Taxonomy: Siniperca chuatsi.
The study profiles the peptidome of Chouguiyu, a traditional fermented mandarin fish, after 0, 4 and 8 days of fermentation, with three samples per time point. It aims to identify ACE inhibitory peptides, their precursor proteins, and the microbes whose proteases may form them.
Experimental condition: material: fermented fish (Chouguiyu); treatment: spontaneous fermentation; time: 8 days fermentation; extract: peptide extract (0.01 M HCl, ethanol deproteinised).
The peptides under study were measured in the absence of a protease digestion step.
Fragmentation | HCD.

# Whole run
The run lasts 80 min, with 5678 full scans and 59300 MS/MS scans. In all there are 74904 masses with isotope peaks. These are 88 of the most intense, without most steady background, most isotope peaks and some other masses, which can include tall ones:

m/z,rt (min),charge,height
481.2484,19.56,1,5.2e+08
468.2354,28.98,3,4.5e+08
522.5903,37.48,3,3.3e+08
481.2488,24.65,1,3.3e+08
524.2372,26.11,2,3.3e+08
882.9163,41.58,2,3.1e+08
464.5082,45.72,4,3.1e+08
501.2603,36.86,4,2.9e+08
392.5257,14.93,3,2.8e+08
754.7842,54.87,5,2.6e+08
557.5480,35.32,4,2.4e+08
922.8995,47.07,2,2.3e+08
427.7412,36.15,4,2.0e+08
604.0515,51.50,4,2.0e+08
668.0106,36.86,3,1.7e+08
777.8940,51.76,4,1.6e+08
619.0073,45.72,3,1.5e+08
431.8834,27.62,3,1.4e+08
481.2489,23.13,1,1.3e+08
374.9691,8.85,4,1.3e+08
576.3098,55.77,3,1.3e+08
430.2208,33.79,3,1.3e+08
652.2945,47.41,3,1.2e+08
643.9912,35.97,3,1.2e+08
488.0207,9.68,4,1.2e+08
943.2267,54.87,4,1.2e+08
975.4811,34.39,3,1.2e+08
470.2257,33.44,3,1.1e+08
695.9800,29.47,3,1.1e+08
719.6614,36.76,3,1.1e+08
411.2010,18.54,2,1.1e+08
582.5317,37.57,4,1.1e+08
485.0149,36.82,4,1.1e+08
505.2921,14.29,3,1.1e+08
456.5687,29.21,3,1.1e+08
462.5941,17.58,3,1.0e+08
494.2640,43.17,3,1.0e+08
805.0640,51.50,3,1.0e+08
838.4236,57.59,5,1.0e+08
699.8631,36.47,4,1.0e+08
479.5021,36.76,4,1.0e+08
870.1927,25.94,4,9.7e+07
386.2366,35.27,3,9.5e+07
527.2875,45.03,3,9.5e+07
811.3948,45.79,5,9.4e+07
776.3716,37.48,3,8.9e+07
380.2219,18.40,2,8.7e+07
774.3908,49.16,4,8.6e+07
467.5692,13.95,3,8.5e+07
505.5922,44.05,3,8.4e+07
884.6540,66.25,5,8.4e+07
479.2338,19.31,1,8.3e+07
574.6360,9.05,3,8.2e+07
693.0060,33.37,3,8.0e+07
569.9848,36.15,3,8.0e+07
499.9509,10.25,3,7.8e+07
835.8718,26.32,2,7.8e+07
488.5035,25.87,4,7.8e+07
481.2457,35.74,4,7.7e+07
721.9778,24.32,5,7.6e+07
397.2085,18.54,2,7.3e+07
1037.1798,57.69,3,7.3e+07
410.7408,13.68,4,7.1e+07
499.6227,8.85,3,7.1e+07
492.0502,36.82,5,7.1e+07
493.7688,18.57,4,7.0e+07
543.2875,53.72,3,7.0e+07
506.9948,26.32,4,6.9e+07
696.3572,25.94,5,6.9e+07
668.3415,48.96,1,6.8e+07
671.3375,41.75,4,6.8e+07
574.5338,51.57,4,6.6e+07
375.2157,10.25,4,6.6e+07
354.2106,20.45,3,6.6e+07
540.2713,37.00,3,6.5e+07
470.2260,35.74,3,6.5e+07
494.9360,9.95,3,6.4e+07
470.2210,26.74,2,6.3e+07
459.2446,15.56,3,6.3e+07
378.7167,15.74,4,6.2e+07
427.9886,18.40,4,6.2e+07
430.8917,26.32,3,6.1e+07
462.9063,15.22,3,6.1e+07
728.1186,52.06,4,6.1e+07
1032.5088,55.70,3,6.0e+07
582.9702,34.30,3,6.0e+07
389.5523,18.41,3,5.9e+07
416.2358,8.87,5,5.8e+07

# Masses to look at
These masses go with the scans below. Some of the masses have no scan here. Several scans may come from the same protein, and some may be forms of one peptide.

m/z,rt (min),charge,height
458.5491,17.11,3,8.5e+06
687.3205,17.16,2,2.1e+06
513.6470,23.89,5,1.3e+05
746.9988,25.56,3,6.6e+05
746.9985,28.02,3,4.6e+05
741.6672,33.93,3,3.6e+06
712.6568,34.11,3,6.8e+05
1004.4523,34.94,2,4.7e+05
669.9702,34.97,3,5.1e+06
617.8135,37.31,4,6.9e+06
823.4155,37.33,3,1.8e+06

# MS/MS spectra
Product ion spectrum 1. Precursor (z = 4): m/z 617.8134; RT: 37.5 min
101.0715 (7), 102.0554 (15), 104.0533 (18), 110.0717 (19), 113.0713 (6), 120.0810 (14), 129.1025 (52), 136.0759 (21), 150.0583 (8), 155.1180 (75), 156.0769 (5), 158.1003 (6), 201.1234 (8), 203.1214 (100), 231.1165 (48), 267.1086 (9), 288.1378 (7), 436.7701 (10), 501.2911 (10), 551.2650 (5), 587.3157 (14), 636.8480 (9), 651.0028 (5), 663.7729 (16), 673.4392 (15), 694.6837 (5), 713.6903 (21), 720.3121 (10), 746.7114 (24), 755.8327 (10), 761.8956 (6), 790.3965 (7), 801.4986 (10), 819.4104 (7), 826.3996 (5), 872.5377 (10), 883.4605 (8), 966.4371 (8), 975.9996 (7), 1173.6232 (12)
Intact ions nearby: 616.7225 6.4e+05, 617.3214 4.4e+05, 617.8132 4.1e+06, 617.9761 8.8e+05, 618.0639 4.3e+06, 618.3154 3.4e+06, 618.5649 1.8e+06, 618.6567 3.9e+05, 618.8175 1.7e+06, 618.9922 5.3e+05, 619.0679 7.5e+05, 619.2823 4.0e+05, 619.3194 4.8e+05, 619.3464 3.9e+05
Candidates:
1. VMVGMGQKDSYVGDEAQSKRGIL (prob. 99%)
Protein: Skeletal muscle alpha-actin (Q6TKP3, Siniperca chuatsi)
Explained peaks: {"imm. Q": 101.0715, "imm. E": 102.0554, "imm. M": 104.0533, "imm. Y": 136.0759, "a2": 203.1214, "b2": 231.1165, "MVG internal": 288.1378, "y8(2+)": 436.7701, "y9(2+)": 501.2911, "y11(2+)": 587.3157, "y12(2+)": 636.8480, "y18(3+)": 651.0028, "y6": 673.4392, "y19(3+)": 694.6837, "y20(3+)": 713.6903, "y21(3+)": 746.7114, "y14(2+)": 761.8956, "y22(3+)": 790.3965, "y7": 801.4986, "y15(2+)": 819.4104, "y8": 872.5377, "y16(2+)": 883.4605, "y18(2+)": 975.9996, "y11": 1173.6232}

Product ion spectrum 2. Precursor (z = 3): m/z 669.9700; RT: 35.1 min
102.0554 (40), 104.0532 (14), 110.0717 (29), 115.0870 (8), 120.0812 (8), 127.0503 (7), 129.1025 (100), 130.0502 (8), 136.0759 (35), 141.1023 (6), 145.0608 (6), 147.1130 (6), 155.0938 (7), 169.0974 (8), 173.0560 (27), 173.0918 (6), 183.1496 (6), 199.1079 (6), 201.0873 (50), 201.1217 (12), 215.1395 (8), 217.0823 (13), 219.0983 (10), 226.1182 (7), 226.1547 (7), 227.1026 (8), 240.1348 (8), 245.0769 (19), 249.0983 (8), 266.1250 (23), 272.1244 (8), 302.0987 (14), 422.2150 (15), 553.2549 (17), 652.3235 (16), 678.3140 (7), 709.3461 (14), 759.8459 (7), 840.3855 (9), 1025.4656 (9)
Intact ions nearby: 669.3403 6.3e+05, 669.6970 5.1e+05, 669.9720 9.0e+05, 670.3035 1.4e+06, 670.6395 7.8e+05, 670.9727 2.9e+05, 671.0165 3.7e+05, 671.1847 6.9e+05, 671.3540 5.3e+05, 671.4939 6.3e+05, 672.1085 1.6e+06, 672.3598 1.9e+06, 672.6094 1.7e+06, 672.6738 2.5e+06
Candidates:
1. HQGVMVGMGQKDSYVGDEA (prob. 99%)
Protein: Skeletal muscle alpha-actin (Q6TKP3, Siniperca chuatsi)
Explained peaks: {"imm. E": 102.0554, "imm. M": 104.0532, "imm. H": 110.0717, "imm. Y": 136.0759, "GD-CO internal": 145.0608, "GD internal": 173.0560, "y2-H2O": 201.0873, "DE-CO internal": 217.0823, "y2": 219.0983, "DE internal": 245.0769, "b2-NH3": 249.0983, "b2": 266.1250, "VGD internal": 272.1244, "GDE internal": 302.0987, "b4": 422.2150, "b5": 553.2549, "b6": 652.3235, "b13(2+)": 678.3140, "b7": 709.3461, "b14(2+)": 759.8459, "b8": 840.3855, "b10": 1025.4656}

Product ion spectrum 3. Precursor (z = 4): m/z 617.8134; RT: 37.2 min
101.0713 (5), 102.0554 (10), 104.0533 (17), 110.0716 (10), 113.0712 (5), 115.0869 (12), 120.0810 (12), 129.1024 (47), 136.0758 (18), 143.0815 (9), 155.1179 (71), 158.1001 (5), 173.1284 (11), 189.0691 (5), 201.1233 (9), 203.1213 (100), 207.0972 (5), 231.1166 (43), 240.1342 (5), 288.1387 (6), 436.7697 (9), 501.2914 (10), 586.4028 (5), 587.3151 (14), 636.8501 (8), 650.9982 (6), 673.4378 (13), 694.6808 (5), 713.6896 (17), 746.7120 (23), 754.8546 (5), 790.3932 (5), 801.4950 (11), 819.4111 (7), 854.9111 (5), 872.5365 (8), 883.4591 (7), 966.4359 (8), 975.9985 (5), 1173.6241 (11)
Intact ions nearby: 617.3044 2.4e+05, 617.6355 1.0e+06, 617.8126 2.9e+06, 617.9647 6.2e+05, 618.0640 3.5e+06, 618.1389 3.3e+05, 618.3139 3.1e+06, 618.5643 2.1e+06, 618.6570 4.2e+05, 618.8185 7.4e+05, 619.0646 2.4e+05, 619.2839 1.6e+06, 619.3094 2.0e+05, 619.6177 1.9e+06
Same precursor as scan 1 and at about the same time. Recurring here: that scan's y15(2+), y16(2+), y18(2+), y18(3+), y19(3+), y20(3+), y21(3+) and y22(3+).
Candidates:
1. VMVGMGQKDSYVGDEAQSKRGIL (prob. 99%)
Protein: Skeletal muscle alpha-actin (Q6TKP3, Siniperca chuatsi)
Explained peaks: {"imm. Q": 101.0713, "imm. E": 102.0554, "imm. M": 104.0533, "imm. Y": 136.0758, "GM internal": 189.0691, "a2": 203.1213, "b2": 231.1166, "MVG internal": 288.1387, "y8(2+)": 436.7697, "y9(2+)": 501.2914, "y5": 586.4028, "y11(2+)": 587.3151, "y12(2+)": 636.8501, "y18(3+)": 650.9982, "y6": 673.4378, "y19(3+)": 694.6808, "y20(3+)": 713.6896, "y21(3+)": 746.7120, "y22(3+)": 790.3932, "y7": 801.4950, "y15(2+)": 819.4111, "y8": 872.5365, "y16(2+)": 883.4591, "y18(2+)": 975.9985, "y11": 1173.6241}

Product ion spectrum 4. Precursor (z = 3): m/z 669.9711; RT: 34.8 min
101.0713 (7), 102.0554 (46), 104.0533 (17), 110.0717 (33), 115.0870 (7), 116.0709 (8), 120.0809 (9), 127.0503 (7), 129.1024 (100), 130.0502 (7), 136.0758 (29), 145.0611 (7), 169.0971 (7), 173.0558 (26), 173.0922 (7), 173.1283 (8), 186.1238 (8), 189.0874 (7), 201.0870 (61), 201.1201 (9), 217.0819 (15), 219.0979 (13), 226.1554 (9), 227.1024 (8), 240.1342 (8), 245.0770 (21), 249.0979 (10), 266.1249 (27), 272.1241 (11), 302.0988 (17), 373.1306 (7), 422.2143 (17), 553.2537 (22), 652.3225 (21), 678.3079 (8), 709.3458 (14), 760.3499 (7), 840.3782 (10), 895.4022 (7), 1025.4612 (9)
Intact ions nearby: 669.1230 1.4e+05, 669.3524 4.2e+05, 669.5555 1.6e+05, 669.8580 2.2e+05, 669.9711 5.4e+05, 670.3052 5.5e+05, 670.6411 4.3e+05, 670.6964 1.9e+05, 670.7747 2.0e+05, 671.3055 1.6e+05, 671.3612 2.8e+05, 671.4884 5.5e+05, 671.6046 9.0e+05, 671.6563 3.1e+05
The same precursor as scan 2 and at about the same time. Shared peaks include scan 2's b4, b5, b6, b7, b8, b10, b13(2+) and y2.
Candidates:
1. HQGVMVGMGQKDSYVGDEA (prob. 99%)
Protein: Skeletal muscle alpha-actin (Q6TKP3, Siniperca chuatsi)
Explained peaks: {"imm. Q": 101.0713, "imm. E": 102.0554, "imm. M": 104.0533, "imm. H": 110.0717, "imm. Y": 136.0758, "GD-CO internal": 145.0611, "GD internal": 173.0558, "y2-H2O": 201.0870, "DE-CO internal": 217.0819, "y2": 219.0979, "DE internal": 245.0770, "b2-NH3": 249.0979, "b2": 266.1249, "VGD internal": 272.1241, "GDE internal": 302.0988, "y4-H2O": 373.1306, "b4": 422.2143, "b5": 553.2537, "b6": 652.3225, "b13(2+)": 678.3079, "b7": 709.3458, "b8": 840.3782, "b17(2+)": 895.4022, "b10": 1025.4612}

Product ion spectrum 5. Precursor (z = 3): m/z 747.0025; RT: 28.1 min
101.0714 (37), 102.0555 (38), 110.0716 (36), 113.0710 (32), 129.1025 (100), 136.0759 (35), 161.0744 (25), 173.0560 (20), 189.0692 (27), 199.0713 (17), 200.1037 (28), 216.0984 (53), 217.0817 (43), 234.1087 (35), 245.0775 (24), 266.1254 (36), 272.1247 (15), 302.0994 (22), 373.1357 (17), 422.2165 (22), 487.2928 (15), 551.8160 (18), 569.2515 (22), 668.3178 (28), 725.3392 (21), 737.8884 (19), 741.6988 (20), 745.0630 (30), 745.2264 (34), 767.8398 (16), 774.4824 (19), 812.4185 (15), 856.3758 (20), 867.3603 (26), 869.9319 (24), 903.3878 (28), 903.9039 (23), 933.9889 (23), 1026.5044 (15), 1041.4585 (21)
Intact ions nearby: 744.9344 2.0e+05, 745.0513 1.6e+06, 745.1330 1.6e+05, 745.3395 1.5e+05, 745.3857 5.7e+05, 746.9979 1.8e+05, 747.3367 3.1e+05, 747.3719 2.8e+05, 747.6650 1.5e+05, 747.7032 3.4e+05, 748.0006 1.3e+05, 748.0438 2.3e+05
Candidates:
1. HQGVM(+15.99)VGMGQKDSYVGDEAQS (prob. 90%)
Protein: Skeletal muscle alpha-actin (Q6TKP3, Siniperca chuatsi)
Explained peaks: {"imm. Q": 101.0714, "imm. E": 102.0555, "imm. H": 110.0716, "imm. Y": 136.0759, "y2-H2O": 216.0984, "y2-NH3": 217.0817, "y2": 234.1087, "b2": 266.1254, "VGD internal": 272.1247, "GDE internal": 302.0994, "GDEA internal": 373.1357, "b4": 422.2165, "b5": 569.2515, "b6": 668.3178, "b7": 725.3392, "b14(2+)": 767.8398, "b8": 856.3758, "b17(2+)": 903.3878, "b10": 1041.4585}

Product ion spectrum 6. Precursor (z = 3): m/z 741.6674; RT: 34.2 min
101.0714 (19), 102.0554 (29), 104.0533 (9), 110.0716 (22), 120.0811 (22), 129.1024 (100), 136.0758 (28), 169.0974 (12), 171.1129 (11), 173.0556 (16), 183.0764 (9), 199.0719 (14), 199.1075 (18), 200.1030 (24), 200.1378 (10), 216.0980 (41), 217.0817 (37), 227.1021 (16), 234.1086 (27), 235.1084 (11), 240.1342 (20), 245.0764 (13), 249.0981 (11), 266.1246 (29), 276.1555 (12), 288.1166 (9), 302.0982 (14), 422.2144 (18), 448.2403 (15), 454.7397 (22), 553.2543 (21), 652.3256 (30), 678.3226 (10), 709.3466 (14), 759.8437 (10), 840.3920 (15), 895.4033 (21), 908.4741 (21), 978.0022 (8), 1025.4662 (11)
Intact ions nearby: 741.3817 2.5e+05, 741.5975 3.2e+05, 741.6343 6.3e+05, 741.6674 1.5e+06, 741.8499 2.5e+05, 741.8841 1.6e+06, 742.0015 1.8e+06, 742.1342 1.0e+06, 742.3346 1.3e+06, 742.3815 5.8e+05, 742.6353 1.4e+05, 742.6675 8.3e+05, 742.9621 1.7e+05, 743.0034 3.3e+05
Against scan 5, this peptide measures about 16.01 Da lighter. Shared peaks include that scan's b2, b4 and y2. Shifted by that mass, divided by the ion's charge: that scan's b5 to 553.2543, b6 to 652.3256, b7 to 709.3466, b10 to 1025.4662, b14(2+) to 759.8437.
Candidates:
1. HQGVMVGMGQKDSYVGDEAQS (prob. 99%)
Protein: Skeletal muscle alpha-actin (Q6TKP3, Siniperca chuatsi)
Explained peaks: {"imm. Q": 101.0714, "imm. E": 102.0554, "imm. M": 104.0533, "imm. H": 110.0716, "imm. Y": 136.0758, "GD internal": 173.0556, "AQ internal": 200.1030, "y2-H2O": 216.0980, "y2-NH3": 217.0817, "y2": 234.1086, "DE internal": 245.0764, "b2-NH3": 249.0981, "b2": 266.1246, "y3-NH3": 288.1166, "GDE internal": 302.0982, "b4": 422.2144, "b5": 553.2543, "b6": 652.3256, "b7": 709.3466, "b14(2+)": 759.8437, "b8": 840.3920, "b17(2+)": 895.4033, "b10": 1025.4662}

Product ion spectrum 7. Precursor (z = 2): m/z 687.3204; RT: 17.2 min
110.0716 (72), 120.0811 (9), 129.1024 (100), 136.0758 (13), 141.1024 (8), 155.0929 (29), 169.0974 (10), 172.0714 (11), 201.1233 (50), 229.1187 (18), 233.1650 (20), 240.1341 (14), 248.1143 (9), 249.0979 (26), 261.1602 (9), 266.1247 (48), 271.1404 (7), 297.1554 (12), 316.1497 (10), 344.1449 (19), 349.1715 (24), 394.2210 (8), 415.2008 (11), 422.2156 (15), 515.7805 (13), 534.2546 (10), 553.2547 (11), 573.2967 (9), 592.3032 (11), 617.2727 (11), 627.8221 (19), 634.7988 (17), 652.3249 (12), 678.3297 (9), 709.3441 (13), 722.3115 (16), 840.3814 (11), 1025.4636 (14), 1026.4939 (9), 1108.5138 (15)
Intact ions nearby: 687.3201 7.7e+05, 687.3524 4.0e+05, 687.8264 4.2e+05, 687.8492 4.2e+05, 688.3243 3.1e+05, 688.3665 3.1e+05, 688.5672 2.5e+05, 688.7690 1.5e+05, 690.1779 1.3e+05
Compared with scan 2, this peptide measures about 634.26 Da lighter. The peaks in common include that scan's b2, b4, b5, b6, b7, b8 and b10.
Candidates:
1. HQGVMVGMGQKDS (prob. 99%)
Protein: Skeletal muscle alpha-actin (Q6TKP3, Siniperca chuatsi)
Explained peaks: {"imm. H": 110.0716, "b2-H2O": 248.1143, "b2-NH3": 249.0979, "b2": 266.1247, "y3": 349.1715, "a4": 394.2210, "b4": 422.2156, "y5": 534.2546, "b5": 553.2547, "b12(2+)": 634.7988, "b6": 652.3249, "b7": 709.3441, "y7": 722.3115, "b8": 840.3814, "b10": 1025.4636, "y11": 1108.5138}

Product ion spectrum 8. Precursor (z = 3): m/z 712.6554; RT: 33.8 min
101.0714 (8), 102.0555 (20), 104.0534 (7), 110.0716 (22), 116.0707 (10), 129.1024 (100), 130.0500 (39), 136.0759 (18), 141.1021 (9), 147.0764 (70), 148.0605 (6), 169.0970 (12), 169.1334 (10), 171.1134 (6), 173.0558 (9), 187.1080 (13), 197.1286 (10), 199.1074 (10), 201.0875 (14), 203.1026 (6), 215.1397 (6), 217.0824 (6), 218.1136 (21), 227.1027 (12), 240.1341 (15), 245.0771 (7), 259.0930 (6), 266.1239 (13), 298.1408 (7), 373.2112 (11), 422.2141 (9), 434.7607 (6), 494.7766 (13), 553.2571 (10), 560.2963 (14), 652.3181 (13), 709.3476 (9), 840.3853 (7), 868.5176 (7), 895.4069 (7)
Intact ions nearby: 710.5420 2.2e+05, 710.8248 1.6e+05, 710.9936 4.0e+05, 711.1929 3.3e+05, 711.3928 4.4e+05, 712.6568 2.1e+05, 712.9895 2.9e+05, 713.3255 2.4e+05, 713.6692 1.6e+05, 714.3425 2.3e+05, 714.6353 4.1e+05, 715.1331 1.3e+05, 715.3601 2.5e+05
Against scan 6, the neutral mass is about 87.04 Da lighter. Shared peaks include that scan's b2, b4, b5, b6, b7, b8 and b17(2+). Shifted by that mass: that scan's y2 to 147.0764 (y1 here).
Candidates:
1. HQGVMVGMGQKDSYVGDEAQ (prob. 90%)
Protein: Skeletal muscle alpha-actin (Q6TKP3, Siniperca chuatsi)
Explained peaks: {"imm. Q": 101.0714, "imm. E": 102.0555, "imm. M": 104.0534, "imm. H": 110.0716, "y1-NH3": 130.0500, "imm. Y": 136.0759, "y1": 147.0764, "GD internal": 173.0558, "y2-NH3": 201.0875, "DE-CO internal": 217.0824, "y2": 218.1136, "DE internal": 245.0771, "b2": 266.1239, "b4": 422.2141, "b5": 553.2571, "b6": 652.3181, "b7": 709.3476, "b8": 840.3853, "b17(2+)": 895.4069}

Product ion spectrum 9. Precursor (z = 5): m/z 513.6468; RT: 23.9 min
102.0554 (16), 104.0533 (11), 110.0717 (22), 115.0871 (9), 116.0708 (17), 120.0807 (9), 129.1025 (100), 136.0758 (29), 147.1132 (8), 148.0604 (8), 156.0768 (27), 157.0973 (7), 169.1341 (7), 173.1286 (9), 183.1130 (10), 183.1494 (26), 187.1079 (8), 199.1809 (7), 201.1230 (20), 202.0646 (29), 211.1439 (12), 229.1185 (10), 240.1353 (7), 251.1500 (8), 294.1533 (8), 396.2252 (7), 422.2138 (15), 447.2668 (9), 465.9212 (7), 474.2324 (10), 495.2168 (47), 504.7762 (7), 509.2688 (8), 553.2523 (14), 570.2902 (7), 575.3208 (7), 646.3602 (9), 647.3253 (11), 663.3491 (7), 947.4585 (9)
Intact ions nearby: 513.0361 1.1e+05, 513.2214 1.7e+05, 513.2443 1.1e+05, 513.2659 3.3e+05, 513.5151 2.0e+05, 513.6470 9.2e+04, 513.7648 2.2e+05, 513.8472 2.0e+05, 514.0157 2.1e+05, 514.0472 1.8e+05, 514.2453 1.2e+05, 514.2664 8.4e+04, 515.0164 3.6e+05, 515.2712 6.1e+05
Compared with scan 6, this peptide measures about 341.22 Da heavier. Shared peaks include that scan's b4 and b5. Moved by the same mass: that scan's y2 to 575.3208 (y5 here).
Candidates:
1. HQGVMVGMGQKDSYVGDEAQSKRG (prob. 90%)
Protein: Skeletal muscle alpha-actin (Q6TKP3, Siniperca chuatsi)
Explained peaks: {"imm. E": 102.0554, "imm. M": 104.0533, "imm. H": 110.0717, "imm. Y": 136.0758, "b4": 422.2138, "y4": 447.2668, "y9(2+)": 474.2324, "b5": 553.2523, "y5": 575.3208, "y6": 646.3602, "y9": 947.4585}

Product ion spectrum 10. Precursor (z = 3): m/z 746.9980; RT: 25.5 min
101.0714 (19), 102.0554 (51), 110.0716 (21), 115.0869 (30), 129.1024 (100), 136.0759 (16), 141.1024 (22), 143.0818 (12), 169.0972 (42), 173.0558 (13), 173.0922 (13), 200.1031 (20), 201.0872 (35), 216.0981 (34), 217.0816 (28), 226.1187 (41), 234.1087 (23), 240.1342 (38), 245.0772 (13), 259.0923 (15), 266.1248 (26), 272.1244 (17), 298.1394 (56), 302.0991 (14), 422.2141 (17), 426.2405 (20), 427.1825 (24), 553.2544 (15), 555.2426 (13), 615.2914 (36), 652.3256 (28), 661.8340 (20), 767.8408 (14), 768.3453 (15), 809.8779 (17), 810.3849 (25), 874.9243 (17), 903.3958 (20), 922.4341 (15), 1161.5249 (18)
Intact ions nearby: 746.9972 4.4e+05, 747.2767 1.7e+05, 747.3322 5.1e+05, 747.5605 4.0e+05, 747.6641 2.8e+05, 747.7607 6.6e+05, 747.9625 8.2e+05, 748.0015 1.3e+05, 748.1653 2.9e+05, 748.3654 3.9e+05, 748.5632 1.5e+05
The same precursor as scan 5, but 3 min earlier. A modification may sit on another residue here, which would move the fragments between the two sites. The peaks in common include that scan's b2, b4, b14(2+), b17(2+) and y2.
Candidates:
1. HQGVMVGM(+15.99)GQKDSYVGDEAQS (prob. 90%)
Protein: Skeletal muscle alpha-actin (Q6TKP3, Siniperca chuatsi)
Explained peaks: {"imm. Q": 101.0714, "imm. E": 102.0554, "imm. H": 110.0716, "imm. Y": 136.0759, "y2-H2O": 216.0981, "y2-NH3": 217.0816, "y2": 234.1087, "b2": 266.1248, "VGD internal": 272.1244, "GDE internal": 302.0991, "b4": 422.2141, "b5": 553.2544, "b6": 652.3256, "b14(2+)": 767.8408, "b14(2+)+i": 768.3453, "b17(2+)": 903.3958}

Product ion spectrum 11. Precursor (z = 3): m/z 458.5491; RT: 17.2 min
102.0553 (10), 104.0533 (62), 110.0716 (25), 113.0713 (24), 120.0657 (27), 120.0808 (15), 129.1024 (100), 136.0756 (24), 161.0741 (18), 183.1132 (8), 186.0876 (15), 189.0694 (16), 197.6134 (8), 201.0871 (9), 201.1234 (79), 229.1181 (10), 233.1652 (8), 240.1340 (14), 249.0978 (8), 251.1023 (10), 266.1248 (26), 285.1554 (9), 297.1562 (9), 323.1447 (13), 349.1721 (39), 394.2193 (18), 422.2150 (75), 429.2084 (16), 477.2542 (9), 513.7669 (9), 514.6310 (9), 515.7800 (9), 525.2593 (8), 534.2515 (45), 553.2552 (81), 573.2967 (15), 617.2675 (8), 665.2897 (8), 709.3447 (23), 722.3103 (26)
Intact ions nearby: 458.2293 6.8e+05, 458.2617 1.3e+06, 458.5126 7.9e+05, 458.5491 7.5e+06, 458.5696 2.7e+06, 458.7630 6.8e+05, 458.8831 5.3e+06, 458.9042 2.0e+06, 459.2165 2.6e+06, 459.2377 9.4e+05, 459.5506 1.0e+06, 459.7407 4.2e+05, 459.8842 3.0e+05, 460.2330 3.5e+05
The same neutral mass as scan 7, at another charge and at about the same time. Shared peaks include scan 7's b2, b4, b5, b7, y3, y5 and y7.
Candidates:
1. HQGVMVGMGQKDS (prob. 99%)
Protein: Skeletal muscle alpha-actin (Q6TKP3, Siniperca chuatsi)
Explained peaks: {"imm. M": 104.0533, "imm. H": 110.0716, "GM-CO internal": 161.0741, "QG internal": 186.0876, "GM internal": 189.0694, "b2-NH3": 249.0978, "b2": 266.1248, "QGV internal": 285.1554, "b3": 323.1447, "y3": 349.1721, "a4": 394.2193, "b4": 422.2150, "GQKD internal": 429.2084, "a5": 525.2593, "y5": 534.2515, "b5": 553.2552, "y6": 665.2897, "b7": 709.3447, "y7": 722.3103}

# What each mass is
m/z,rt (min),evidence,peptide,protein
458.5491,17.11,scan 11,HQGVMVGMGQKDS,Skeletal muscle alpha-actin (Q6TKP3)
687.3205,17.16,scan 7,HQGVMVGMGQKDS,Skeletal muscle alpha-actin (Q6TKP3)
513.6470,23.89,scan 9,HQGVMVGMGQKDSYVGDEAQSKRG,Skeletal muscle alpha-actin (Q6TKP3)
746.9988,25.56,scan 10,HQGVMVGM(+15.99)GQKDSYVGDEAQS,Skeletal muscle alpha-actin (Q6TKP3)
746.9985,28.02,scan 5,HQGVM(+15.99)VGMGQKDSYVGDEAQS,Skeletal muscle alpha-actin (Q6TKP3)
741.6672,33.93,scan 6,HQGVMVGMGQKDSYVGDEAQS,Skeletal muscle alpha-actin (Q6TKP3)
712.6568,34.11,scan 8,HQGVMVGMGQKDSYVGDEAQ,Skeletal muscle alpha-actin (Q6TKP3)
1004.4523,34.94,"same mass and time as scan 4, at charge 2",HQGVMVGMGQKDSYVGDEA,Skeletal muscle alpha-actin (Q6TKP3)
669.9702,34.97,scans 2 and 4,HQGVMVGMGQKDSYVGDEA,Skeletal muscle alpha-actin (Q6TKP3)
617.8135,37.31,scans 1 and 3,VMVGMGQKDSYVGDEAQSKRGIL,Skeletal muscle alpha-actin (Q6TKP3)
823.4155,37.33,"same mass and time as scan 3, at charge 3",VMVGMGQKDSYVGDEAQSKRGIL,Skeletal muscle alpha-actin (Q6TKP3)

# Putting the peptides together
- Scans 1, 2, 3, 4, 5, 6, 7, 8, 9, 10 and 11: 6 peptides of Skeletal muscle alpha-actin (Q6TKP3, Siniperca chuatsi). These scans cover residues 42-67 of its 377 residues.